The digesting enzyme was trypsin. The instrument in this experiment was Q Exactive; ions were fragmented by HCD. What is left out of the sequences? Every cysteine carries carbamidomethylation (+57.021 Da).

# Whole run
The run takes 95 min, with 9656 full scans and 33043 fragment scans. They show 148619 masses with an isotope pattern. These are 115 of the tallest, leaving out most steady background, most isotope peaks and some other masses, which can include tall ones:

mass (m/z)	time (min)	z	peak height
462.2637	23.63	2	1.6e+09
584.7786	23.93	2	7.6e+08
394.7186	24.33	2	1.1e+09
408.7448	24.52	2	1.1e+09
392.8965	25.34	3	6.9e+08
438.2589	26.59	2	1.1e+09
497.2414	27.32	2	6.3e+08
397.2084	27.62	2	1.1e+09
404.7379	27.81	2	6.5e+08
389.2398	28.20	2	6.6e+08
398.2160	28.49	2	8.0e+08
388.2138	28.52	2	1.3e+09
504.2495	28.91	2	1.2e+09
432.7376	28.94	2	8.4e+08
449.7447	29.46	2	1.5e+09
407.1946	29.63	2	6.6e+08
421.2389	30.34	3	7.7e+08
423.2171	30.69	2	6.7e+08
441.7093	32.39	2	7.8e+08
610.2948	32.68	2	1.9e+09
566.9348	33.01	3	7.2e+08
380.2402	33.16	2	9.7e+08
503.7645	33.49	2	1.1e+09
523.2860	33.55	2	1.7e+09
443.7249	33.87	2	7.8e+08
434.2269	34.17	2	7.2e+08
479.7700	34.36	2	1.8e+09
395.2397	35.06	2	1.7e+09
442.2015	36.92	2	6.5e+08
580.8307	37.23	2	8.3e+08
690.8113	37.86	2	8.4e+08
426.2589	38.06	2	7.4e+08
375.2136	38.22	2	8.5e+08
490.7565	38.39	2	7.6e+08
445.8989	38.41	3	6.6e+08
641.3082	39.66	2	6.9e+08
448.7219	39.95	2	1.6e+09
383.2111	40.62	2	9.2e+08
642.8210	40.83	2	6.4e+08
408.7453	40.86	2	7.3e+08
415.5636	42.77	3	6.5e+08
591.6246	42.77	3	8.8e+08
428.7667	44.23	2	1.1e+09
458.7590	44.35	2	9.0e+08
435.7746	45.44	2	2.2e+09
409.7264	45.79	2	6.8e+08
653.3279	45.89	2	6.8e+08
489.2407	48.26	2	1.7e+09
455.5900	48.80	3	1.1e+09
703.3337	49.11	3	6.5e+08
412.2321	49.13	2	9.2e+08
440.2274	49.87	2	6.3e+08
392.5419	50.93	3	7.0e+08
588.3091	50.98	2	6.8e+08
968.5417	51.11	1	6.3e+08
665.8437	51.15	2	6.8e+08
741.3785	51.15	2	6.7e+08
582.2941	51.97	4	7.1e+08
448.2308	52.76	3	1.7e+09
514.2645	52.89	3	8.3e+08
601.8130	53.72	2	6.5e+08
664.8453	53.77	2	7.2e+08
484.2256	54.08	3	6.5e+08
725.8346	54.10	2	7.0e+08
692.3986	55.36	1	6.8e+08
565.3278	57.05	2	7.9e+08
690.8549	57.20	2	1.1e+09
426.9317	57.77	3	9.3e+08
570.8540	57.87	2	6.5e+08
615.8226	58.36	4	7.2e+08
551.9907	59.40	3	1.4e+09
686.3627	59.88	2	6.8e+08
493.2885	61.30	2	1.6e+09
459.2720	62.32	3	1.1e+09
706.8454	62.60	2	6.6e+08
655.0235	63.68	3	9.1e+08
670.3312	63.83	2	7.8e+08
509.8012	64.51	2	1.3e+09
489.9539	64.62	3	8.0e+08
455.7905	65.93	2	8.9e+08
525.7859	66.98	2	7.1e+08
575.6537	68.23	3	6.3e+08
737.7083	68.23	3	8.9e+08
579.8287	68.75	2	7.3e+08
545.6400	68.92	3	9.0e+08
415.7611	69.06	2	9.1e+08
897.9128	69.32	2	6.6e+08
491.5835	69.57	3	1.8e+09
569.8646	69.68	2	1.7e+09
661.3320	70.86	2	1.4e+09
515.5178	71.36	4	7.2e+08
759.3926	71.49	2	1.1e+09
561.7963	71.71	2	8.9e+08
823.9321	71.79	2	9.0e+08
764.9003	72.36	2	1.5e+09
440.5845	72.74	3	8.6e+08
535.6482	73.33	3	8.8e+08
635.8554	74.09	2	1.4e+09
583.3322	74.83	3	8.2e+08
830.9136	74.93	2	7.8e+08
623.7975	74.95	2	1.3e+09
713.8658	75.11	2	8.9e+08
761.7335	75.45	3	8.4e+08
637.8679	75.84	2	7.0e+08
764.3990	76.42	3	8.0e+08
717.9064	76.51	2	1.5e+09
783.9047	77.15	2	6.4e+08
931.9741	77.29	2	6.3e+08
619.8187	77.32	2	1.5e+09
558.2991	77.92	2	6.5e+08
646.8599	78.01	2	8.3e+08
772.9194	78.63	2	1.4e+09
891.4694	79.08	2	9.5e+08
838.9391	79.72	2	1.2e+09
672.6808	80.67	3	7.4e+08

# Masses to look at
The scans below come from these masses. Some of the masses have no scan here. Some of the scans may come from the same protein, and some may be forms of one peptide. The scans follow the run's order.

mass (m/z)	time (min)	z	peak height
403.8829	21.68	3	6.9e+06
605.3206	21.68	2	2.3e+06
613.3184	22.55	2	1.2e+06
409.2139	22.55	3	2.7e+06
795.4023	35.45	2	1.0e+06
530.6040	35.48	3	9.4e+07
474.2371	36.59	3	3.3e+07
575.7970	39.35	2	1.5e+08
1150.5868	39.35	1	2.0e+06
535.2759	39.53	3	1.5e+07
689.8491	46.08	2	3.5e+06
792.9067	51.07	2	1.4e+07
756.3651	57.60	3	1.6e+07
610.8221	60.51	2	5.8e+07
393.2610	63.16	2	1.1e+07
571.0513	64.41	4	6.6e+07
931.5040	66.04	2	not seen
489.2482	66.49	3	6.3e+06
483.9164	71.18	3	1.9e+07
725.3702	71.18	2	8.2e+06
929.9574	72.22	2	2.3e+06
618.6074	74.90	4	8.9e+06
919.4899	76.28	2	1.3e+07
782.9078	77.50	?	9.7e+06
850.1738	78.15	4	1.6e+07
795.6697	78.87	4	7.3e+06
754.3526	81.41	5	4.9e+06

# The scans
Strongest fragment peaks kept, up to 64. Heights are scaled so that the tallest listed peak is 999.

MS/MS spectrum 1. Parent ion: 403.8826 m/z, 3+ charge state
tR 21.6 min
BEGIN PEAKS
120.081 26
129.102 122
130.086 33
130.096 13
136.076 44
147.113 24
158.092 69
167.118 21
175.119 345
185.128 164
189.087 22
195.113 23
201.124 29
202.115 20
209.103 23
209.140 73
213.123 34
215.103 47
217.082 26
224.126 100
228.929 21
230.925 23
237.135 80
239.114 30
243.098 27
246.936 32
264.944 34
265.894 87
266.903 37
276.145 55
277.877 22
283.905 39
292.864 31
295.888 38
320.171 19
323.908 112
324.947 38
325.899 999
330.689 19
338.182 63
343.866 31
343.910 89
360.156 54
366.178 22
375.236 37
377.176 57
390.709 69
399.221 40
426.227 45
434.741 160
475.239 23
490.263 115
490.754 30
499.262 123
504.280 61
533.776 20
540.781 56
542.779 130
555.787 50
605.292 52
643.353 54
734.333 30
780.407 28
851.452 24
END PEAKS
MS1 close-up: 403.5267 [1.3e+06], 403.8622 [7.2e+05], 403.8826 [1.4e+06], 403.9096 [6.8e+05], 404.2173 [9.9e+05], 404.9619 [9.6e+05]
Explained peaks:
| m/z | ion |
|---|---|
| 175.119 | y1 |
| 185.128 | a2 |
| 434.741 | y7++ |
| 542.779 | y9++ |
| 499.262 | y8++ |
| 390.709 | y6-NH3++ |
| 158.092 | y1-NH3 |
| 504.280 | y4 |
| 643.353 | y5-NH3 |
| 426.227 | y7-NH3++ |
| 399.221 | y6++ |
| 375.236 | y3 |
| 213.123 | b2 |
| 490.754 | y8-NH3++ |
| 780.407 | y6-NH3 |
| 851.452 | y7-NH3 |
| 195.113 | b2-H2O |
| 533.776 | y9-H2O++ |
| 330.689 | y5++ |
First choice: (+26.02)-VSEAHRETVR
Est. probability: 90%
Alternative assignments: nothing close

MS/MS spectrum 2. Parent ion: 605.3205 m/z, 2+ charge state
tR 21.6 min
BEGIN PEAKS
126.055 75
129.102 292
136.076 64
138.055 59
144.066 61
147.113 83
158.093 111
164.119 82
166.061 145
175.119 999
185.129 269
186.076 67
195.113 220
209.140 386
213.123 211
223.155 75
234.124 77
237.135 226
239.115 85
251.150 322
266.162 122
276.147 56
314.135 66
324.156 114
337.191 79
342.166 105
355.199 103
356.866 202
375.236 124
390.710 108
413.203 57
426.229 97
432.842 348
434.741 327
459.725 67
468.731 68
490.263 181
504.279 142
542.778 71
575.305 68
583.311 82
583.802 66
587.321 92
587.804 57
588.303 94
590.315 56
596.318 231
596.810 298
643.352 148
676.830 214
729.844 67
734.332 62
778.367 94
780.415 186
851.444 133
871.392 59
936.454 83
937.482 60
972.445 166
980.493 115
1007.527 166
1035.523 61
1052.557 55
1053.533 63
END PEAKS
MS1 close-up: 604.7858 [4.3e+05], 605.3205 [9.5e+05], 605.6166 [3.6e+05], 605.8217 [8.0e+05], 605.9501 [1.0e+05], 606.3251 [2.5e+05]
Same neutral mass as scan 1, in a different charge state and at about the same time. Shared peaks include that scan's b2, y1, y3, y4, y7++ and y9++.
Explained peaks:
| m/z | ion |
|---|---|
| 175.119 | y1 |
| 434.741 | y7++ |
| 596.810 | precursor-NH3++ |
| 185.129 | a2 |
| 596.318 | precursor-H2O++ |
| 195.113 | b2-H2O |
| 213.123 | b2 |
| 780.415 | y6-NH3 |
| 1007.527 | a9 |
| 643.352 | y5-NH3 |
| 504.279 | y4 |
| 851.444 | y7-NH3 |
| 375.236 | y3 |
| 980.493 | y8-NH3 |
| 324.156 | b3-H2O |
| 158.093 | y1-NH3 |
| 390.710 | y6-NH3++ |
| 342.166 | b3 |
| 426.229 | y7-NH3++ |
| 936.454 | b8 |
| 542.778 | y9++ |
| 468.731 | b8++ |
| 459.725 | b8-H2O++ |
| 1035.523 | b9 |
| 413.203 | b4 |
First choice: (+26.02)-VSEAHRETVR
Est. probability: 90%
Alternative assignments: nothing close

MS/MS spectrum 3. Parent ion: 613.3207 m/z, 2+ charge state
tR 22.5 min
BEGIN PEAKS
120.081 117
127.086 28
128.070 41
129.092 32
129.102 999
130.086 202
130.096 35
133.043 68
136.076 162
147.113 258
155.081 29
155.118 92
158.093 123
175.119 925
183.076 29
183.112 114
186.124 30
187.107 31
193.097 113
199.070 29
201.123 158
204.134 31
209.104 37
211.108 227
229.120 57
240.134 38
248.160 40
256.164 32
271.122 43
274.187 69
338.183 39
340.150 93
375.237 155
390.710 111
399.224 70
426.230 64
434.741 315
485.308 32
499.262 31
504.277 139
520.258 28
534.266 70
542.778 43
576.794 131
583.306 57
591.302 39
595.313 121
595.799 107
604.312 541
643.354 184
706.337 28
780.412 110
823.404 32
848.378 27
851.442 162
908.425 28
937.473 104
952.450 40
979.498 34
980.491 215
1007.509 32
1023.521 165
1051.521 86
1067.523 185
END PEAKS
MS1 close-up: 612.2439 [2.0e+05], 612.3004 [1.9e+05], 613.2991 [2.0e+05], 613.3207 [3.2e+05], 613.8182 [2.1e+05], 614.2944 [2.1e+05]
Relative to scan 2, this peptide measures about 16.00 Da heavier. Recurring here: scan 2's y1, y3, y4, y7++ and y9++. Moved by the same mass: scan 2's b2 to 229.120, b8 to 952.450, b9 to 1051.521.
Explained peaks:
| m/z | ion |
|---|---|
| 175.119 | y1 |
| 604.312 | precursor-H2O++ |
| 434.741 | y7++ |
| 211.108 | b2-H2O |
| 980.491 | y8-NH3 |
| 1067.523 | y9-NH3 |
| 643.354 | y5-NH3 |
| 1023.521 | a9 |
| 851.442 | y7-NH3 |
| 201.123 | a2 |
| 375.237 | y3 |
| 504.277 | y4 |
| 158.093 | y1-NH3 |
| 390.710 | y6-NH3++ |
| 780.412 | y6-NH3 |
| 340.150 | b3-H2O |
| 1051.521 | b9 |
| 399.224 | y6++ |
| 534.266 | y9-NH3++ |
| 274.187 | y2 |
| 426.230 | y7-NH3++ |
| 229.120 | b2 |
| 542.778 | y9++ |
| 952.450 | b8 |
| 209.104 | internal AH |
| 979.498 | y8-H2O |
| 499.262 | y8++ |
First choice: (+42.01)-VSEAHRETVR
Est. probability: 90%
Alternative assignments: nothing close

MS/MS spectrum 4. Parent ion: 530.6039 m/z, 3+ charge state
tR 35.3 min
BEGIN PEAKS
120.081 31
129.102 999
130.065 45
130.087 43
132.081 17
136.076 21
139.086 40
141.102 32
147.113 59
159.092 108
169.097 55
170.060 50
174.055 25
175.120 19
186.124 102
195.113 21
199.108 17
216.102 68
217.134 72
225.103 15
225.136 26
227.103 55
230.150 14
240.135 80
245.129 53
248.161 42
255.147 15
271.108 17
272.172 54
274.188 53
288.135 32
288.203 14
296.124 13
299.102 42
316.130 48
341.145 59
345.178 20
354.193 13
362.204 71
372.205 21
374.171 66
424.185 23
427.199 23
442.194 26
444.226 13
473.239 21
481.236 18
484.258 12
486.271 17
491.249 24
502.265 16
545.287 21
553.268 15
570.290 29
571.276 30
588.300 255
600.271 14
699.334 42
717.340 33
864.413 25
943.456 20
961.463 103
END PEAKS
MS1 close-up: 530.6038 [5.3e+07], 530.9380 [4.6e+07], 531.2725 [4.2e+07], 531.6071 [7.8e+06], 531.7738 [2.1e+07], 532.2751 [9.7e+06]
Explained peaks:
| m/z | ion |
|---|---|
| 129.102 | y1-H2O |
| 588.300 | y5 |
| 159.092 | W immonium |
| 961.463 | y8 |
| 186.124 | b2 |
| 362.204 | y3 |
| 374.171 | internal PFE |
| 147.113 | y1 |
| 341.145 | internal PEN |
| 169.097 | b2-NH3 |
| 130.087 | y1-NH3 |
| 248.161 | y2 |
| 699.334 | y6-H2O |
| 717.340 | y6 |
| 120.081 | F immonium |
| 571.276 | y5-NH3 |
| 570.290 | y5-H2O |
| 442.194 | internal PENT |
| 864.413 | y7 |
| 491.249 | y4 |
| 473.239 | y4-H2O |
| 545.287 | y9++ |
| 372.205 | b3 |
| 345.178 | y3-NH3 |
| 943.456 | y8-H2O |
| 481.236 | y8++ |
| 502.265 | internal EKPF |
| 600.271 | internal PFEPE |
| 230.150 | y2-H2O |
| 354.193 | b3-H2O |
| 444.226 | internal KWE |
First choice: GKWEKPFEPENTK
Est. probability: 99%
Alternative assignments: nothing close

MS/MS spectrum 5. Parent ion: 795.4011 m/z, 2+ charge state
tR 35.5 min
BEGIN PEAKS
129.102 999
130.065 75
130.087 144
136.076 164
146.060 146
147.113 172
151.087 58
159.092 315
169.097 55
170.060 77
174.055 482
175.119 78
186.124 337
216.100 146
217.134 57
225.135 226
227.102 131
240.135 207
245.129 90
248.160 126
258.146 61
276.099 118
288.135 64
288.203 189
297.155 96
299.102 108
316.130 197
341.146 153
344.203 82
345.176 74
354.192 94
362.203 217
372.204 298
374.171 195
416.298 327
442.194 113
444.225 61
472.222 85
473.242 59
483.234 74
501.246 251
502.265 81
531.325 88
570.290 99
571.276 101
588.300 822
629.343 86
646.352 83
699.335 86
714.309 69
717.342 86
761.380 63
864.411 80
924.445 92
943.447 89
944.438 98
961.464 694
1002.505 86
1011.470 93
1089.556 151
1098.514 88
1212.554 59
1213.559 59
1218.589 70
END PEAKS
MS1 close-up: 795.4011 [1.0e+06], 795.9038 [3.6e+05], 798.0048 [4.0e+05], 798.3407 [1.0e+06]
The same neutral mass as scan 4, at another charge and at about the same time. The peaks in common include scan 4's b3, y1, y2, y3, y5, y6, y7 and y8.
Explained peaks:
| m/z | ion |
|---|---|
| 129.102 | y1-H2O |
| 588.300 | y5 |
| 961.464 | y8 |
| 186.124 | b2 |
| 159.092 | W immonium |
| 372.204 | b3 |
| 501.246 | b4 |
| 362.203 | y3 |
| 240.135 | internal EK-H2O |
| 316.130 | internal WE |
| 374.171 | internal PFE |
| 147.113 | y1 |
| 341.146 | internal PEN |
| 1089.556 | y9 |
| 216.100 | internal NT |
| 130.087 | y1-NH3 |
| 227.102 | internal EP |
| 248.160 | y2 |
| 442.194 | internal PENT |
| 571.276 | y5-NH3 |
| 570.290 | y5-H2O |
| 944.438 | y8-NH3 |
| 354.192 | b3-H2O |
| 245.129 | internal PF |
| 943.447 | y8-H2O |
| 629.343 | b5 |
| 1002.505 | b8 |
| 717.342 | y6 |
| 699.335 | y6-H2O |
| 502.265 | internal EKPF |
| 864.411 | y7 |
| 483.234 | b4-H2O |
| 345.176 | y3-NH3 |
| 714.309 | internal PFEPEN |
| 288.135 | internal WE-CO |
| 258.146 | internal EK |
| 444.225 | internal KWE |
| 217.134 | internal PF-CO |
| 169.097 | b2-NH3 |
First choice: GKWEKPFEPENTK
Est. probability: 99%
Alternative assignments: nothing close

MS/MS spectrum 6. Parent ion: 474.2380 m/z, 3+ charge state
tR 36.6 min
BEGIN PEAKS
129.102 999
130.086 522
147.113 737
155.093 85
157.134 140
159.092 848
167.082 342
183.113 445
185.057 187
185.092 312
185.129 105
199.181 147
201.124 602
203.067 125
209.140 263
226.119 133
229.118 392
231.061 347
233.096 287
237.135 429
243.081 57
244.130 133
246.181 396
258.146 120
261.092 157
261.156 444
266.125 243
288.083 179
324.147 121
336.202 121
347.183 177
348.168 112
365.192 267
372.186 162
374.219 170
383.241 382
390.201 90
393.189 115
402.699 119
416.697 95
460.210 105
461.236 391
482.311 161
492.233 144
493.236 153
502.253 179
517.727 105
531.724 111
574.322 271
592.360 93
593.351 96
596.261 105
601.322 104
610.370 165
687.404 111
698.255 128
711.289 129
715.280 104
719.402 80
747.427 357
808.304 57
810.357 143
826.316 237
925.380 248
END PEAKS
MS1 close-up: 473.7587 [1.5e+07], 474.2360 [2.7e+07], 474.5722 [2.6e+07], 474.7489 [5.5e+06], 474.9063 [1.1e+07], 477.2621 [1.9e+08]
Explained peaks:
| m/z | ion |
|---|---|
| 129.102 | y1-H2O |
| 159.092 | W immonium |
| 147.113 | y1 |
| 201.124 | a2 |
| 130.086 | y1-NH3 |
| 246.181 | y2 |
| 229.118 | b2 |
| 383.241 | y3 |
| 747.427 | y6 |
| 365.192 | internal HQV |
| 288.083 | internal DDG |
| 502.253 | y8-NH3++ |
| 374.219 | y6++ |
| 610.370 | y5 |
| 482.311 | y4 |
| 336.202 | internal VHV |
First choice: LDDGSWHQVHVK
Est. probability: 99%
Alternative assignments: nothing close

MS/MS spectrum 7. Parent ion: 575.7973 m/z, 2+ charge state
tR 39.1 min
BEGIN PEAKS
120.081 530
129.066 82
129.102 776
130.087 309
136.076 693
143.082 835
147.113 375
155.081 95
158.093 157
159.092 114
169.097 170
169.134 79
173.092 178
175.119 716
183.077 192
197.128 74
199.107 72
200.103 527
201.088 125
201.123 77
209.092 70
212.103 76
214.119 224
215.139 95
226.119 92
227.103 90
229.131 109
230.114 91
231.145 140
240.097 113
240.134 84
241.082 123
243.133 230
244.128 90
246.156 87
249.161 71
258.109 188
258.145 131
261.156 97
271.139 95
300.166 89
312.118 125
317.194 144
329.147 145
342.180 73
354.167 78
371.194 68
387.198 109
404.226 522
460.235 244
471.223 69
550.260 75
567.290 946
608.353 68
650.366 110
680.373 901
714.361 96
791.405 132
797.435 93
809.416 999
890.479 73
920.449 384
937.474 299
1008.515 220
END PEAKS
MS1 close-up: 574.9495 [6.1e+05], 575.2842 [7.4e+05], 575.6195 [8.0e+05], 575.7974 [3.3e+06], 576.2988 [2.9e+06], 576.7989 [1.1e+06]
Explained peaks:
| m/z | ion |
|---|---|
| 809.416 | y7 |
| 567.290 | y5 |
| 680.373 | y6 |
| 143.082 | b2 |
| 175.119 | y1 |
| 136.076 | Y immonium |
| 200.103 | internal AQ |
| 404.226 | y4 |
| 920.449 | y8-NH3 |
| 937.474 | y8 |
| 460.235 | y8-H2O++ |
| 243.133 | internal EL |
| 214.119 | b3 |
| 1008.515 | y9 |
| 258.109 | internal QE |
| 158.093 | y1-NH3 |
| 329.147 | internal AQE |
| 317.194 | y3 |
| 791.405 | y7-H2O |
| 240.097 | internal QE-H2O |
| 229.131 | y2-NH3 |
| 387.198 | y4-NH3 |
| 215.139 | internal EL-CO |
| 271.139 | internal AAQ |
| 230.114 | internal SAA |
| 300.166 | y3-NH3 |
| 246.156 | y2 |
| 212.103 | internal SAA-H2O |
| 550.260 | y5-NH3 |
| 342.180 | b4 |
| 471.223 | b5 |
| 371.194 | internal QEL |
First choice: AAAQELYSAAR
Est. probability: 99%
Alternative assignments: nothing close

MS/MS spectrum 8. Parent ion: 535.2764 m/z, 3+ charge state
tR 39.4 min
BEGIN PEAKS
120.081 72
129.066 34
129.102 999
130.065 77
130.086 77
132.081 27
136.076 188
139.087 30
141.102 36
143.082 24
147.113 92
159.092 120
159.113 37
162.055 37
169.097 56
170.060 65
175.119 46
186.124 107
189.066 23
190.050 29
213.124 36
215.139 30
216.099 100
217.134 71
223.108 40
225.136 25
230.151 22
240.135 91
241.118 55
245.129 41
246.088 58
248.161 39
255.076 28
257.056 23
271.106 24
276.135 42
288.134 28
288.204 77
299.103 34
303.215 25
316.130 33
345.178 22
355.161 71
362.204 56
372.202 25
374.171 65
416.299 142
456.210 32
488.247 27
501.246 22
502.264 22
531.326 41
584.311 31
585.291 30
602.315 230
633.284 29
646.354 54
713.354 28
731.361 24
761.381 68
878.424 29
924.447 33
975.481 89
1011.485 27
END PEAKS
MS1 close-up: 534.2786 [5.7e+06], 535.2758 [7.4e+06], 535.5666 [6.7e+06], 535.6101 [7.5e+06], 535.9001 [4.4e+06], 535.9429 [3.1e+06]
Compared with scan 4, this peptide measures about 14.02 Da heavier. Shared peaks include that scan's b2, b3, y1, y2 and y3. Shifted by that mass, divided by the ion's charge: scan 4's y5 to 602.315, y6 to 731.361, y7 to 878.424, y8 to 975.481, y8++ to 488.247.
Explained peaks:
| m/z | ion |
|---|---|
| 129.102 | y1-H2O |
| 602.315 | y5 |
| 159.092 | W immonium |
| 186.124 | b2 |
| 147.113 | y1 |
| 975.481 | y8 |
| 130.086 | y1-NH3 |
| 120.081 | F immonium |
| 355.161 | internal PE(+14.02)N |
| 374.171 | internal PFE |
| 169.097 | b2-NH3 |
| 362.204 | y3 |
| 248.161 | y2 |
| 456.210 | internal PE(+14.02)NT |
| 585.291 | y5-NH3 |
| 878.424 | y7 |
| 713.354 | y6-H2O |
| 488.247 | y8++ |
| 372.202 | b3 |
| 731.361 | y6 |
| 501.246 | b4 |
| 502.264 | internal EKPF |
| 345.178 | y3-NH3 |
| 230.151 | y2-H2O |
First choice: GKWEKPFEPE(+14.02)NTK
Est. probability: 90%
Alternative assignments: nothing close

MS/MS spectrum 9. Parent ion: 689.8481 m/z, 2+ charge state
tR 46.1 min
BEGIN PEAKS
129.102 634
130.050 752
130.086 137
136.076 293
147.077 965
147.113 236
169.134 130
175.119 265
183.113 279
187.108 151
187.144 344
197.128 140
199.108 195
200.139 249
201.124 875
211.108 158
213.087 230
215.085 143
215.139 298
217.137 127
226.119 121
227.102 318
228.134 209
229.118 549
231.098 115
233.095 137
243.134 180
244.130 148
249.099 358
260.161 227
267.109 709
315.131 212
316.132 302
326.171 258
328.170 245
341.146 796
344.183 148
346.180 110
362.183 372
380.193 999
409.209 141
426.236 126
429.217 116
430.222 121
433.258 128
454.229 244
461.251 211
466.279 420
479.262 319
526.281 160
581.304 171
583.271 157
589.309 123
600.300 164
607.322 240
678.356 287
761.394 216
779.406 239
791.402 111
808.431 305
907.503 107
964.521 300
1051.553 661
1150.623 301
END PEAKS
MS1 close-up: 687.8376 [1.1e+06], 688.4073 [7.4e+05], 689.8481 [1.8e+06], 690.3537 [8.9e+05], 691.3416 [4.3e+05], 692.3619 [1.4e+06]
Explained peaks:
| m/z | ion |
|---|---|
| 380.193 | b3 |
| 147.077 | y1 |
| 341.146 | internal PEN |
| 130.050 | y1-NH3 |
| 267.109 | b2 |
| 362.183 | b3-H2O |
| 249.099 | b2-H2O |
| 479.262 | b4 |
| 678.356 | b6 |
| 454.229 | internal PENL |
| 607.322 | b5 |
| 779.406 | b7 |
| 260.161 | y2 |
| 761.394 | b7-H2O |
| 461.251 | b4-H2O |
| 243.134 | y2-NH3 |
| 600.300 | y5 |
| 583.271 | y5-NH3 |
| 589.309 | b5-H2O |
| 430.222 | b8-NH3++ |
First choice: EHLVQATPENLQ
Est. probability: 90%
Alternative assignments: nothing close

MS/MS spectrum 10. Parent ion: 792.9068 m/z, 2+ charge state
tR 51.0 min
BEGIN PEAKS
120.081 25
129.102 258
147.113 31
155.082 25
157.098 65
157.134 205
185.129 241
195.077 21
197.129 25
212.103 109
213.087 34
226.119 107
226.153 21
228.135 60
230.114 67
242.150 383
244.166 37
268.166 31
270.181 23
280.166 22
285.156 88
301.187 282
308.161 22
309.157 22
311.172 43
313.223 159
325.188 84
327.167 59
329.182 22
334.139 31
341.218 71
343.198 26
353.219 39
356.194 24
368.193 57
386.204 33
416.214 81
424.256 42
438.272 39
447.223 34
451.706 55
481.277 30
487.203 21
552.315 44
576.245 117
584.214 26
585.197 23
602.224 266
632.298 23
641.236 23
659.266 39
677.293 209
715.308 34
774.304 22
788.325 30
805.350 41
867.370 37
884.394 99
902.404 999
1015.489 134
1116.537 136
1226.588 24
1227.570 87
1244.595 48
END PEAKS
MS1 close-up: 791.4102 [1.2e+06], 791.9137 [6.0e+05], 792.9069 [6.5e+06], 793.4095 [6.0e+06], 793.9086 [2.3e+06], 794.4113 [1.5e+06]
Explained peaks:
| m/z | ion |
|---|---|
| 902.404 | y8 |
| 242.150 | b3 |
| 301.187 | y3 |
| 602.224 | internal PQTCD |
| 129.102 | y1-H2O |
| 185.129 | b2 |
| 677.293 | y6 |
| 157.134 | a2 |
| 313.223 | a4 |
| 1116.537 | y10 |
| 1015.489 | y9 |
| 576.245 | y5 |
| 212.103 | internal QT-H2O |
| 226.119 | internal PQ |
| 884.394 | y8-H2O |
| 285.156 | internal GVQ |
| 1227.570 | y11-NH3 |
| 325.188 | internal QTL-H2O |
| 416.214 | y4 |
| 341.218 | b4 |
| 230.114 | internal QT |
| 157.098 | internal GV |
| 228.135 | internal VQ |
| 327.167 | internal PQT |
| 451.706 | y8++ |
| 1244.595 | y11 |
| 552.315 | b6-H2O |
| 311.172 | internal VQT-H2O |
| 805.350 | y7 |
| 244.166 | y2 |
| 386.204 | internal GVQT |
| 147.113 | y1 |
| 788.325 | y7-NH3 |
| 343.198 | internal QTL |
| 155.082 | internal GP |
| 1226.588 | y11-H2O |
| 270.181 | internal LGV |
| 309.157 | internal PQT-H2O |
| 329.182 | internal VQT |
| 226.153 | y2-H2O |
First choice: ALGVQTLPQTCDGPK
Est. probability: 99%
Alternative assignments: nothing close

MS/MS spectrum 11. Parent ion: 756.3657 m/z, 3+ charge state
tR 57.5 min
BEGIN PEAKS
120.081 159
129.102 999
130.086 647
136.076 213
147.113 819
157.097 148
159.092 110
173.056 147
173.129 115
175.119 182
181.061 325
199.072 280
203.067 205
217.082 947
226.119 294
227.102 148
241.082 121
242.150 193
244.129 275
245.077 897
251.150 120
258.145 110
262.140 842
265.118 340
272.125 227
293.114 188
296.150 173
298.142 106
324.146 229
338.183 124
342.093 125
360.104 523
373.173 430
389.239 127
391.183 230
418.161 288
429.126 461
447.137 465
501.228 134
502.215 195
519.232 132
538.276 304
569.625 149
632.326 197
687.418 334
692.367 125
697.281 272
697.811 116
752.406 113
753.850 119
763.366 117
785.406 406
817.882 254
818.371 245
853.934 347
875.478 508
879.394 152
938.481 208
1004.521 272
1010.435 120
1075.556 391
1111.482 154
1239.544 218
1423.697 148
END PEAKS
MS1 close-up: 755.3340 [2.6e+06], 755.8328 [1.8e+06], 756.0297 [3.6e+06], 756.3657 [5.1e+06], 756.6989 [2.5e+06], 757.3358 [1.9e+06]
Explained peaks:
| m/z | ion |
|---|---|
| 129.102 | y1-H2O |
| 217.082 | a2 |
| 245.077 | b2 |
| 262.140 | y2 |
| 147.113 | y1 |
| 130.086 | y1-NH3 |
| 360.104 | b3 |
| 447.137 | b4 |
| 429.126 | b4-H2O |
| 373.173 | y3-H2O |
| 785.406 | y12++ |
| 853.934 | y13++ |
| 244.129 | y2-H2O |
| 697.281 | b6 |
| 817.882 | b13++ |
| 391.183 | y3 |
| 324.146 | internal HW |
| 203.067 | internal DS |
| 632.326 | y5 |
| 502.215 | y4-NH3 |
| 242.150 | internal IQ |
| 296.150 | internal HW-CO |
| 227.102 | internal PE |
| 501.228 | y4-H2O |
| 692.367 | y11++ |
| 342.093 | b3-H2O |
| 338.183 | internal SIH |
| 251.150 | internal IH |
| 753.850 | b12++ |
| 159.092 | W immonium |
First choice: DEDSIHWQRPEIQLQEDK with an M+1 precursor
Est. probability: 99%
Alternative assignments: nothing close

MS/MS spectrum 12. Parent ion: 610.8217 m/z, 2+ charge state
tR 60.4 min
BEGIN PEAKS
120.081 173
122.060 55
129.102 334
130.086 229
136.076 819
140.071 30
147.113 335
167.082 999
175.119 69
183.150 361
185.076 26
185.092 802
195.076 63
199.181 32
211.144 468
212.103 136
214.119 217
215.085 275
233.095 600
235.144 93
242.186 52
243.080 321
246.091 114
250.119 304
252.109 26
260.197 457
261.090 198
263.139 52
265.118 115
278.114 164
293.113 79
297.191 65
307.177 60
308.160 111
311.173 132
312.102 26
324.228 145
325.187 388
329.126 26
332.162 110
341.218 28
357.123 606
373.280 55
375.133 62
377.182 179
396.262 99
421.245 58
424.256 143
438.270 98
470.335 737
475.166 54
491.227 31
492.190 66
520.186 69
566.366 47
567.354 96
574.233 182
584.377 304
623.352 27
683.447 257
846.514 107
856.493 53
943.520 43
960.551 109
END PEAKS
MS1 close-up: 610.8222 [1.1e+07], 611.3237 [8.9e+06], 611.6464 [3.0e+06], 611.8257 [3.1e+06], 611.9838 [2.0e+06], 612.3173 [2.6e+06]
Explained peaks:
| m/z | ion |
|---|---|
| 136.076 | Y immonium |
| 470.335 | y4 |
| 357.123 | b3-H2O |
| 233.095 | a2 |
| 211.144 | internal PI |
| 260.197 | y2 |
| 325.187 | internal NPI |
| 183.150 | internal PI-CO |
| 147.113 | y1 |
| 129.102 | y1-H2O |
| 243.080 | b2-H2O |
| 584.377 | y5 |
| 250.119 | internal NY-CO |
| 683.447 | y6 |
| 130.086 | y1-NH3 |
| 214.119 | internal VN |
| 261.090 | b2 |
| 377.182 | internal NYV |
| 278.114 | internal NY |
| 324.228 | internal PII |
| 424.256 | internal VNPI |
| 212.103 | internal NP |
| 311.173 | internal VNP |
| 246.091 | internal MN |
| 960.551 | y8 |
| 846.514 | y7 |
| 438.270 | internal NPII |
| 567.354 | y5-NH3 |
| 235.144 | internal YV-CO |
| 520.186 | b4-H2O |
| 375.133 | b3 |
| 373.280 | y3 |
| 242.186 | y2-H2O |
| 263.139 | internal YV |
| 943.520 | y8-NH3 |
| 491.227 | internal NYVN |
First choice: EMNYVNPIIK
Est. probability: 99%
Alternative assignments: nothing close

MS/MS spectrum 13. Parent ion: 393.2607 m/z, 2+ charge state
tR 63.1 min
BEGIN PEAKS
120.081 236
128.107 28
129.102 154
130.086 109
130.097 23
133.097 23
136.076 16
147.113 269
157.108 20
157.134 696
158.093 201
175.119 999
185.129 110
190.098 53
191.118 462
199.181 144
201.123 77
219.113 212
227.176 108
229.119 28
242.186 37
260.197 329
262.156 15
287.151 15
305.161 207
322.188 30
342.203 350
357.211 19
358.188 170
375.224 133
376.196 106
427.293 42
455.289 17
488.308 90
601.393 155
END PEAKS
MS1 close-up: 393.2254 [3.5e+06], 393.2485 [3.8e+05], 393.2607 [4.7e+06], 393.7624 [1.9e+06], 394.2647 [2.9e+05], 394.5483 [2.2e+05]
Explained peaks:
| m/z | ion |
|---|---|
| 157.134 | a2 |
| 342.203 | internal LLD |
| 260.197 | y2 |
| 147.113 | y1 |
| 601.393 | y5 |
| 129.102 | y1-H2O |
| 375.224 | y3 |
| 185.129 | b2 |
| 130.086 | y1-NH3 |
| 488.308 | y4 |
| 242.186 | y2-H2O |
| 357.211 | y3-H2O |
| 455.289 | internal ILLD |
First choice: AILLDIK
Est. probability: 90%
Alternative assignments: nothing close

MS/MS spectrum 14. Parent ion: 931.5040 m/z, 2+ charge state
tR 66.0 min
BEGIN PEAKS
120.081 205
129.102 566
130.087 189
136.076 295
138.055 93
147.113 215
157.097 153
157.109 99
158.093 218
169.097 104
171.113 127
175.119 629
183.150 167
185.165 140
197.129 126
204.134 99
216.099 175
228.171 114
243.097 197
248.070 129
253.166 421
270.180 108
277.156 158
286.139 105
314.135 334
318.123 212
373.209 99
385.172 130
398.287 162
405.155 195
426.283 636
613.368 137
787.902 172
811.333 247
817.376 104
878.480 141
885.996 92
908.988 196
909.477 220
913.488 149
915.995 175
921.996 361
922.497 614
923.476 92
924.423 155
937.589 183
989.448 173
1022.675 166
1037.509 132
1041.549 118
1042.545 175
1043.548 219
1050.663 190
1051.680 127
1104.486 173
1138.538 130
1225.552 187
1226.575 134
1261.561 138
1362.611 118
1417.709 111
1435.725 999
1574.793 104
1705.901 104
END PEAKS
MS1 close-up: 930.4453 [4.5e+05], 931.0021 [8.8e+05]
Explained peaks:
| m/z | ion |
|---|---|
| 1435.725 | y13 |
| 426.283 | b4 |
| 175.119 | y1 |
| 922.497 | precursor-NH3++ |
| 129.102 | a2 |
| 921.996 | precursor-H2O++ |
| 811.333 | y7 |
| 158.093 | y1-NH3 |
| 318.123 | y2-NH3 |
| 405.155 | y3-NH3 |
| 1050.663 | b10 |
| 937.589 | b9 |
| 216.099 | internal SQ |
| 787.902 | y14-NH3++ |
| 1022.675 | a10 |
| 398.287 | a4 |
| 924.423 | y8 |
| 157.097 | b2 |
| 1037.509 | y9 |
| 1138.538 | y10 |
| 248.070 | internal SC |
| 1417.709 | y13-H2O |
| 270.180 | b3 |
| 1574.793 | y14-NH3 |
| 157.109 | y1-H2O |
First choice: GVIRPLSTLISSSQSCR with an M+1 precursor
Est. probability: 99%
Alternative assignments: nothing close

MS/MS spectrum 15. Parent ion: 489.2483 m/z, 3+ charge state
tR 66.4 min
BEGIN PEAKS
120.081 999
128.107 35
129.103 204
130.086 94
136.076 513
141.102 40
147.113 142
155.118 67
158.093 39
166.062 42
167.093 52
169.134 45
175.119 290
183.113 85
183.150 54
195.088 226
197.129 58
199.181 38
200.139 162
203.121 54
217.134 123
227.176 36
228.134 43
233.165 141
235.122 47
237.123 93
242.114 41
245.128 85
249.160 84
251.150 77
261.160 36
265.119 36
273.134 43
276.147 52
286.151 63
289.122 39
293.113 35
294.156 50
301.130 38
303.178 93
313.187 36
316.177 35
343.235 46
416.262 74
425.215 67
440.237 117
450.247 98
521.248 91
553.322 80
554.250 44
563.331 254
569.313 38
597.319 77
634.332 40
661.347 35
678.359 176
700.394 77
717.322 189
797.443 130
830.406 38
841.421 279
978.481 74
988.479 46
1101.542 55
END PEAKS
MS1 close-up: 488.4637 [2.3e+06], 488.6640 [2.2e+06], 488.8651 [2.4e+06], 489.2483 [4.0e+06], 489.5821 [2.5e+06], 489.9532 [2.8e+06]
Explained peaks:
| m/z | ion |
|---|---|
| 120.081 | F immonium |
| 136.076 | Y immonium |
| 175.119 | y1 |
| 841.421 | y6 |
| 563.331 | y4 |
| 678.359 | y5 |
| 200.139 | a2 |
| 233.165 | internal FL-CO |
| 303.178 | y2 |
| 251.150 | internal LH |
| 978.481 | y7 |
| 416.262 | y3 |
| 286.151 | y2-NH3 |
| 228.134 | b2 |
| 273.134 | internal HY-CO |
| 158.093 | y1-NH3 |
| 301.130 | internal HY |
| 261.160 | internal FL |
First choice: NLM(+15.99)LHYDFLQR
Est. probability: 99%
Alternative assignments: nothing close

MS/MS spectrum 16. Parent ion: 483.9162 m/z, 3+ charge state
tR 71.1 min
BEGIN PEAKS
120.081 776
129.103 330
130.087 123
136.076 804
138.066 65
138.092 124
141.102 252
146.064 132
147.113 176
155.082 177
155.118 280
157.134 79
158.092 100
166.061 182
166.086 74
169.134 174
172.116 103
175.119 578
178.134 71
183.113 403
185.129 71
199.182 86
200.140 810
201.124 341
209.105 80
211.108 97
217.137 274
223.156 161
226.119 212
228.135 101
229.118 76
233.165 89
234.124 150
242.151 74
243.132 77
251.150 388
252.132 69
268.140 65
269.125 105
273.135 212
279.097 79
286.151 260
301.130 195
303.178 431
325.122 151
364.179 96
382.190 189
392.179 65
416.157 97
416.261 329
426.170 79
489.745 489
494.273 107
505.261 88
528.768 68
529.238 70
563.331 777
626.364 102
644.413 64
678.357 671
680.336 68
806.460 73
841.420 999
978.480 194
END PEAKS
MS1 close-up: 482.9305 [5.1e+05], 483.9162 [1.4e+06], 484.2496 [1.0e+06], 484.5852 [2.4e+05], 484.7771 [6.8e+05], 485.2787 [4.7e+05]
Relative to scan 15, this peptide measures about 16.00 Da lighter. The peaks in common include scan 15's b2, y1, y2, y3, y4, y5, y6 and y7.
Explained peaks:
| m/z | ion |
|---|---|
| 841.420 | y6 |
| 200.140 | a2 |
| 136.076 | Y immonium |
| 563.331 | y4 |
| 120.081 | F immonium |
| 678.357 | y5 |
| 175.119 | y1 |
| 489.745 | y7++ |
| 303.178 | y2 |
| 251.150 | internal LH |
| 416.261 | y3 |
| 286.151 | y2-NH3 |
| 273.135 | internal HY-CO |
| 301.130 | internal HY |
| 978.480 | y7 |
| 382.190 | internal MLH |
| 223.156 | internal LH-CO |
| 228.135 | b2 |
| 158.092 | y1-NH3 |
| 416.157 | internal HYD |
| 211.108 | b2-NH3 |
| 279.097 | internal YD |
| 242.151 | internal LQ |
| 529.238 | internal LHYD |
First choice: NLMLHYDFLQR
Est. probability: 99%
Alternative assignments: nothing close

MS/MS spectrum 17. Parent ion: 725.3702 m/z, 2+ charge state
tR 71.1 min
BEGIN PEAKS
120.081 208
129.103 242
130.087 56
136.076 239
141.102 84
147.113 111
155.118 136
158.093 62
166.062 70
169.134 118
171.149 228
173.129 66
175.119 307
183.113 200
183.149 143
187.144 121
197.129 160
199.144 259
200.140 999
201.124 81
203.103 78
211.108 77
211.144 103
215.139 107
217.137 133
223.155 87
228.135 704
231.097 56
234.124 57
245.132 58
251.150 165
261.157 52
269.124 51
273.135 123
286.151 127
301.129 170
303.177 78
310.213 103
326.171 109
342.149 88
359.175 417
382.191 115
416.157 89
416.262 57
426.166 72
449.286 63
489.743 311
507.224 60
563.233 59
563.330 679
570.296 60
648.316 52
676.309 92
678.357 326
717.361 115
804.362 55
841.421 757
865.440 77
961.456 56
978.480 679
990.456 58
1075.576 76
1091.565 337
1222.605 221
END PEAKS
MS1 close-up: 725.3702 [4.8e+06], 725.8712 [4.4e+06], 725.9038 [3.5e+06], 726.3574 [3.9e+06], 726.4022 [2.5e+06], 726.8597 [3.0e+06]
The same neutral mass as scan 16, at another charge and at about the same time. Recurring here: scan 16's y1, y2, y3, y4, y5, y6, y7 and y7++.
Explained peaks:
| m/z | ion |
|---|---|
| 200.140 | a2 |
| 841.421 | y6 |
| 228.135 | b2 |
| 563.330 | y4 |
| 978.480 | y7 |
| 359.175 | b3 |
| 1091.565 | y8 |
| 678.357 | y5 |
| 489.743 | y7++ |
| 175.119 | y1 |
| 136.076 | Y immonium |
| 1222.605 | y9 |
| 120.081 | F immonium |
| 301.129 | internal HY |
| 251.150 | internal LH |
| 217.137 | internal LM-CO |
| 286.151 | y2-NH3 |
| 273.135 | internal HY-CO |
| 382.191 | internal MLH |
| 416.157 | internal HYD |
| 342.149 | b3-NH3 |
| 223.155 | internal LH-CO |
| 303.177 | y2 |
| 211.108 | b2-NH3 |
| 426.166 | internal YDF |
| 158.093 | y1-NH3 |
| 245.132 | internal LM |
| 416.262 | y3 |
| 961.456 | y7-NH3 |
First choice: NLMLHYDFLQR
Est. probability: 99%
Alternative assignments: nothing close

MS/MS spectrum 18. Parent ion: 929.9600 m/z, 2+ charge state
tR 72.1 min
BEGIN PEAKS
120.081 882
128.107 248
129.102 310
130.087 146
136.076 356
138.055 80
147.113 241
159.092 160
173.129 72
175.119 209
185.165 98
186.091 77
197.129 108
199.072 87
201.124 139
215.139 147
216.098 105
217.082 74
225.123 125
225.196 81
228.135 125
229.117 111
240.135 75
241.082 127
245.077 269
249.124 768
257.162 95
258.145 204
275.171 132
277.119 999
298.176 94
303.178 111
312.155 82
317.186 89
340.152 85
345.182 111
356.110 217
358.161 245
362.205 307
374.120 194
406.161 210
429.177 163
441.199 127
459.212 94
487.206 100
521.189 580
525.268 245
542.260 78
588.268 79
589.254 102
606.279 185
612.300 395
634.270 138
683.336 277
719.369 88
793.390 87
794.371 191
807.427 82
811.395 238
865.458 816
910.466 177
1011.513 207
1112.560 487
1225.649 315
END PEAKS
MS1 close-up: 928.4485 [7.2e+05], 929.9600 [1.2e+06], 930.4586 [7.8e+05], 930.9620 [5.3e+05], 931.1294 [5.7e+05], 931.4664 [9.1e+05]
Explained peaks:
| m/z | ion |
|---|---|
| 277.119 | b2 |
| 120.081 | F immonium |
| 249.124 | a2 |
| 521.189 | b4 |
| 1112.560 | y10 |
| 612.300 | y5 |
| 136.076 | Y immonium |
| 1225.649 | y11 |
| 129.102 | y1-H2O |
| 362.205 | y3 |
| 683.336 | y6 |
| 245.077 | internal ED |
| 358.161 | internal EDI |
| 525.268 | y4 |
| 147.113 | y1 |
| 811.395 | y7 |
| 356.110 | internal EED-H2O |
| 406.161 | b3 |
| 1011.513 | y9 |
| 258.145 | y2-NH3 |
| 374.120 | internal EED |
| 794.371 | y7-NH3 |
| 606.279 | a5 |
| 910.466 | y8 |
| 215.139 | internal IT |
| 130.087 | y1-NH3 |
| 201.124 | internal TV |
| 634.270 | b5 |
| 275.171 | y2 |
| 228.135 | internal VQ |
| 229.117 | internal DI |
| 197.129 | internal IT-H2O |
| 216.098 | internal SQ |
| 487.206 | internal EEDI |
| 257.162 | y2-H2O |
| 793.390 | y7-H2O |
| 340.152 | internal EDI-H2O |
| 217.082 | internal ED-CO |
| 173.129 | internal TV-CO |
First choice: FEEDIITTVQASYSQK
Est. probability: 99%
Alternative assignments: nothing close

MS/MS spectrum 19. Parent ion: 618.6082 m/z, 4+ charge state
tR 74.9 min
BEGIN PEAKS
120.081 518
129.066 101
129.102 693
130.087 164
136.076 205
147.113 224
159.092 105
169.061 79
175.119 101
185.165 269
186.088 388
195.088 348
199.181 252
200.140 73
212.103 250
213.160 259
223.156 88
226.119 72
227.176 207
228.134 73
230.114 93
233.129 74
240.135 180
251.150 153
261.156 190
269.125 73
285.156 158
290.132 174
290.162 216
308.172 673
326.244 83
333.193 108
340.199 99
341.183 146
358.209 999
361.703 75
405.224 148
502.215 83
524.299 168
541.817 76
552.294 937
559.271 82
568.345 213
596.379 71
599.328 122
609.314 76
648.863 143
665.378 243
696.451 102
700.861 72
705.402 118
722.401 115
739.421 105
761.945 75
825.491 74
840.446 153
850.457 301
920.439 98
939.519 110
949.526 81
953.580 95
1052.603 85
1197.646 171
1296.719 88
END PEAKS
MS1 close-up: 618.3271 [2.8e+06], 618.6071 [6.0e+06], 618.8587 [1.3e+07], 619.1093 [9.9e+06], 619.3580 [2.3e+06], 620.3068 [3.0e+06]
Explained peaks:
| m/z | ion |
|---|---|
| 358.209 | y3 |
| 552.294 | b5 |
| 129.102 | y1-H2O |
| 308.172 | b3 |
| 120.081 | F immonium |
| 186.088 | internal GQ |
| 195.088 | b2 |
| 850.457 | b8 |
| 185.165 | internal VL-CO |
| 213.160 | internal VL |
| 199.181 | internal LL-CO |
| 212.103 | internal PN |
| 665.378 | b6 |
| 147.113 | y1 |
| 290.162 | b3-H2O |
| 568.345 | y5 |
| 227.176 | internal LL |
| 261.156 | y2 |
| 1197.646 | y10 |
| 524.299 | a5 |
| 130.087 | y1-NH3 |
| 285.156 | internal GQV |
| 405.224 | b4 |
| 341.183 | y3-NH3 |
| 648.863 | y11++ |
| 599.328 | y10++ |
| 705.402 | y12++ |
| 722.401 | b7 |
| 333.193 | b6++ |
| 340.199 | y3-H2O |
| 953.580 | y8 |
| 1296.719 | y11 |
| 326.244 | internal VLL |
| 502.215 | internal DEKE |
| 949.526 | b9 |
| 541.817 | y9++ |
| 361.703 | b7++ |
| 761.945 | y13++ |
| 825.491 | y7 |
| 228.134 | internal QV |
| 200.140 | internal QV-CO |
First choice: HGIPFLGQVLLVDEKEKPIPNK
Est. probability: 99%
Alternative assignments: nothing close

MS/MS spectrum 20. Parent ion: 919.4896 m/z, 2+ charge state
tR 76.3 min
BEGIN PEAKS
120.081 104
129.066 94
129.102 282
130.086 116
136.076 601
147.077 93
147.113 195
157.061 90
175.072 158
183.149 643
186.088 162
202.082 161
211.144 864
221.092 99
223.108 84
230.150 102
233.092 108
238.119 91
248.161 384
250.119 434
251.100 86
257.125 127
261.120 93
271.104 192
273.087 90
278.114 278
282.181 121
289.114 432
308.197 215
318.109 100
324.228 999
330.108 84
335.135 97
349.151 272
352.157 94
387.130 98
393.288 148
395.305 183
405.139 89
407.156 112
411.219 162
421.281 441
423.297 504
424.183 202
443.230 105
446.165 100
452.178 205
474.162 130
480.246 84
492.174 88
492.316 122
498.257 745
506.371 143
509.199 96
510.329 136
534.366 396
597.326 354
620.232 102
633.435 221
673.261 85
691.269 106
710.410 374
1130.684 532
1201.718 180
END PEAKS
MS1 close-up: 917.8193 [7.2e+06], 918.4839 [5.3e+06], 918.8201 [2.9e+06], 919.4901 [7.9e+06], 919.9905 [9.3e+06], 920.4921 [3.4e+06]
Explained peaks:
| m/z | ion |
|---|---|
| 324.228 | internal LPI |
| 498.257 | y4 |
| 136.076 | Y immonium |
| 1130.684 | y10 |
| 423.297 | internal PILV |
| 421.281 | internal PLPI |
| 289.114 | b3 |
| 534.366 | internal PLPIL |
| 248.161 | y2 |
| 710.410 | y6 |
| 597.326 | y5 |
| 129.102 | y1-H2O |
| 349.151 | internal YGQ |
| 633.435 | internal PLPILV |
| 308.197 | internal PLP |
| 452.178 | b4 |
| 424.183 | a4 |
| 147.113 | y1 |
| 271.104 | b3-H2O |
| 1201.718 | y11 |
| 175.072 | b2 |
| 510.329 | internal PILVS |
| 257.125 | internal GQA |
| 282.181 | internal APL |
| 130.086 | y1-NH3 |
| 691.269 | b7-NH3 |
| 620.232 | b6-NH3 |
| 230.150 | y2-H2O |
| 335.135 | internal NYG |
| 509.199 | b5 |
| 147.077 | a2 |
| 261.120 | a3 |
| 157.061 | b2-H2O |
| 492.174 | b5-NH3 |
| 480.246 | y4-H2O |
First choice: SSNYGQAPLPILVSYTK
Est. probability: 99%
Alternative assignments: nothing close

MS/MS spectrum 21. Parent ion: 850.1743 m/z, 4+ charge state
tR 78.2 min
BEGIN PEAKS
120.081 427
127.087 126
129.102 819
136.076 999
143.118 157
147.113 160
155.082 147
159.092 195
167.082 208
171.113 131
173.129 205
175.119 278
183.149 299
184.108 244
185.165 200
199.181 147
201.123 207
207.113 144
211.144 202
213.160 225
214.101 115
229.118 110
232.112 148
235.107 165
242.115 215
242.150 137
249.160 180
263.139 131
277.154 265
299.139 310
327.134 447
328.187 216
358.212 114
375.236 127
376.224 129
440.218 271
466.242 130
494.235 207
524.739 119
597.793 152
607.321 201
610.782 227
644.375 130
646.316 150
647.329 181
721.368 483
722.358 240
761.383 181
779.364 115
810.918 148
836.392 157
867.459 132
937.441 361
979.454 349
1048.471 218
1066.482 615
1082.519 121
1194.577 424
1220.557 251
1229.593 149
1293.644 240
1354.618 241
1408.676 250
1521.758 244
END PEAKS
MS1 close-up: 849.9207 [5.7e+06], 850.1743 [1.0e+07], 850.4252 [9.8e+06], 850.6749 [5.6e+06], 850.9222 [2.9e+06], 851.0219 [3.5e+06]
Explained peaks:
| m/z | ion |
|---|---|
| 136.076 | Y immonium |
| 1066.482 | b11 |
| 721.368 | y6 |
| 327.134 | internal YY |
| 1194.577 | y10 |
| 937.441 | y8 |
| 979.454 | b10 |
| 299.139 | internal YY-CO |
| 175.119 | y1 |
| 440.218 | internal YYL |
| 277.154 | internal YL |
| 1220.557 | b13-H2O |
| 1408.676 | y12 |
| 1521.758 | y13 |
| 1293.644 | y11 |
| 610.782 | b13-H2O++ |
| 213.160 | internal LV |
| 1048.471 | b11-H2O |
| 328.187 | internal VLD |
| 494.235 | b5 |
| 201.123 | internal TV |
| 173.129 | internal TV-CO |
| 607.321 | b6 |
| 185.165 | internal LV-CO |
| 761.383 | y13++ |
| 647.329 | y11++ |
| 249.160 | internal YL-CO |
| 143.118 | a2 |
| 836.392 | y7 |
| 597.793 | y10++ |
| 810.918 | y14++ |
| 867.459 | y15++ |
| 263.139 | internal VY |
| 171.113 | b2 |
| 466.242 | a5 |
| 376.224 | internal YLV |
| 375.236 | y3 |
| 524.739 | b11-H2O++ |
| 779.364 | b8 |
| 358.212 | y3-NH3 |
| 229.118 | internal LD |
First choice: VADAHLDGAESATVYYLVLDVKETDCSVLSR with an M+1 precursor
Est. probability: 99%
Alternative assignments: nothing close

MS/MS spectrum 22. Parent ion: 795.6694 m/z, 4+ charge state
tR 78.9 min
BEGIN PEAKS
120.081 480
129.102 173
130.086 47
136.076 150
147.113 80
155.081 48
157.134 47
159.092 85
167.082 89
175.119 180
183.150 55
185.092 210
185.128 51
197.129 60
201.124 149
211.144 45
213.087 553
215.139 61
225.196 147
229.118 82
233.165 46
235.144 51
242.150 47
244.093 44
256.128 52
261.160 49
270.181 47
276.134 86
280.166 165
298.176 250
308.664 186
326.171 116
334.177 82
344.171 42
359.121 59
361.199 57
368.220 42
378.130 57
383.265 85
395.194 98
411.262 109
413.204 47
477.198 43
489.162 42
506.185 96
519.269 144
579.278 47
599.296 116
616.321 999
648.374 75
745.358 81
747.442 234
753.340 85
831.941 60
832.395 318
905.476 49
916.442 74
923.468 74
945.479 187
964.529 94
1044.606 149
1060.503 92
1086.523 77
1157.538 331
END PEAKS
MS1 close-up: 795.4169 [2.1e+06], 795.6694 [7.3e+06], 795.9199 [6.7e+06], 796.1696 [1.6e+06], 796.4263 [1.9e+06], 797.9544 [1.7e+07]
Explained peaks:
| m/z | ion |
|---|---|
| 616.321 | y5 |
| 213.087 | internal PD |
| 120.081 | F immonium |
| 832.395 | y7 |
| 298.176 | internal PSL |
| 747.442 | b6 |
| 185.092 | internal PS |
| 945.479 | y8 |
| 308.664 | y5++ |
| 175.119 | y1 |
| 129.102 | b2++ |
| 280.166 | internal PSL-H2O |
| 136.076 | Y immonium |
| 1044.606 | b9 |
| 201.124 | internal SL |
| 519.269 | y4 |
| 599.296 | y5-NH3 |
| 326.171 | internal IPD |
| 411.262 | internal PSLI |
| 506.185 | internal FQDD |
| 1060.503 | y9 |
| 167.082 | internal PS-H2O |
| 276.134 | internal FQ |
| 159.092 | W immonium |
| 229.118 | internal EV |
| 745.358 | y6 |
| 648.374 | b5 |
| 197.129 | internal VP |
| 831.941 | b14++ |
| 359.121 | internal QDD |
| 378.130 | internal DDF |
| 361.199 | y2 |
| 183.150 | internal IP-CO |
| 256.128 | internal PGT |
| 905.476 | b15++ |
| 261.160 | internal IF |
| 155.081 | internal PG |
| 579.278 | y10++ |
| 413.204 | internal PDIS |
| 233.165 | internal IF-CO |
| 211.144 | internal IP |
| 244.093 | internal QD |
| 477.198 | internal DDFV |
| 344.171 | y2-NH3 |
First choice: KKEVYVPSLIFQDDFVIPDISEPGTWR with an M+1 precursor
Est. probability: 99%
Alternative assignments: nothing close

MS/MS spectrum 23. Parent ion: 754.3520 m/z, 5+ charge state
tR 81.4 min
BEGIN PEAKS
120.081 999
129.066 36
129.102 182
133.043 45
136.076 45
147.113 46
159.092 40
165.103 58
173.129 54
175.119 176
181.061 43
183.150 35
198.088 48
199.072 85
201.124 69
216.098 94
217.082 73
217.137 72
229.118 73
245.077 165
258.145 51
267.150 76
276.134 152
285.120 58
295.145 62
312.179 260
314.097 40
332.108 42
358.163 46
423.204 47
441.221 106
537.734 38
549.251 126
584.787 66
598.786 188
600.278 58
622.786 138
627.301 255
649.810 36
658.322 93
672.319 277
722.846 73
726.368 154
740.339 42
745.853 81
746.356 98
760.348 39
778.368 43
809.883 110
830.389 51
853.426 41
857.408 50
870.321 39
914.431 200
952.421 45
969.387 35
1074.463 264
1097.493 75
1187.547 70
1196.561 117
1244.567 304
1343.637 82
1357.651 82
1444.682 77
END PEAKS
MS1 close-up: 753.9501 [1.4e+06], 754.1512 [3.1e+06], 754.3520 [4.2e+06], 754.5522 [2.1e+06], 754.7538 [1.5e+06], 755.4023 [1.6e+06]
Explained peaks:
| m/z | ion |
|---|---|
| 120.081 | F immonium |
| 1244.567 | y10 |
| 672.319 | b11++ |
| 1074.463 | y8 |
| 312.179 | y2 |
| 627.301 | y4 |
| 914.431 | y7 |
| 598.786 | b10++ |
| 175.119 | y1 |
| 245.077 | internal ED |
| 726.368 | y5 |
| 276.134 | internal FQ |
| 622.786 | y10++ |
| 549.251 | b9++ |
| 1196.561 | b10 |
| 809.883 | b13++ |
| 441.221 | y3 |
| 746.356 | b12++ iso1 |
| 216.098 | internal SQ |
| 199.072 | internal ES-H2O |
| 1343.637 | b11 |
| 1357.651 | y11 |
| 745.853 | b12++ |
| 1444.682 | y12 |
| 267.150 | internal FF-CO |
| 1097.493 | b9 |
| 217.082 | internal ES |
| 722.846 | y12++ |
| 229.118 | internal ID |
| 1187.547 | y9 |
| 201.124 | internal SL |
| 295.145 | internal FF |
| 173.129 | internal SL-CO |
| 830.389 | y14++ |
| 258.145 | internal SLG |
| 857.408 | y6 |
| 198.088 | internal SQ-H2O |
| 423.204 | internal FFQ |
| 358.163 | internal LED |
| 133.043 | C(cam) immonium |
| 952.421 | y16++ |
| 778.368 | y13-NH3++ |
| 740.339 | b6 |
| 332.108 | internal DES |
| 853.426 | b7 |
| 314.097 | internal DES-H2O |
| 159.092 | W immonium |
| 537.734 | y8++ |
First choice: VKDMEHLEDVFFQMIDESQSLGLCGMVWEHR with an M+2 precursor
Est. probability: 98%
Alternative assignments: nothing close

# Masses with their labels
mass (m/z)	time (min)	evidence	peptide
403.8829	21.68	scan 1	(+26.02)-VSEAHRETVR
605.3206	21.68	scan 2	(+26.02)-VSEAHRETVR
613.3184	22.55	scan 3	(+42.01)-VSEAHRETVR
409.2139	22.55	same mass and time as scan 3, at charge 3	(+42.01)-VSEAHRETVR
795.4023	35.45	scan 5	GKWEKPFEPENTK
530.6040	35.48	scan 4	GKWEKPFEPENTK
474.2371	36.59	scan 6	LDDGSWHQVHVK
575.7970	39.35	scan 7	AAAQELYSAAR
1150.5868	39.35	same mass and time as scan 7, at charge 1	AAAQELYSAAR
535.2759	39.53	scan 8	GKWEKPFEPE(+14.02)NTK
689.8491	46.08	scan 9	EHLVQATPENLQ
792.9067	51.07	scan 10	ALGVQTLPQTCDGPK
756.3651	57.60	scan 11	DEDSIHWQRPEIQLQEDK with an M+1 precursor
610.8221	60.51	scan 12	EMNYVNPIIK
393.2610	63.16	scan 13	AILLDIK
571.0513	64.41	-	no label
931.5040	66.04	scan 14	GVIRPLSTLISSSQSCR with an M+1 precursor
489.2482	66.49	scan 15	NLM(+15.99)LHYDFLQR
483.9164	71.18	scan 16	NLMLHYDFLQR
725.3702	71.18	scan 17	NLMLHYDFLQR
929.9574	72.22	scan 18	FEEDIITTVQASYSQK
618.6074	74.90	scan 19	HGIPFLGQVLLVDEKEKPIPNK
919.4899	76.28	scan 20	SSNYGQAPLPILVSYTK
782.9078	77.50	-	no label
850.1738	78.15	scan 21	VADAHLDGAESATVYYLVLDVKETDCSVLSR with an M+1 precursor
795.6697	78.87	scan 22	KKEVYVPSLIFQDDFVIPDISEPGTWR with an M+1 precursor
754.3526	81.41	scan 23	VKDMEHLEDVFFQMIDESQSLGLCGMVWEHR with an M+2 precursor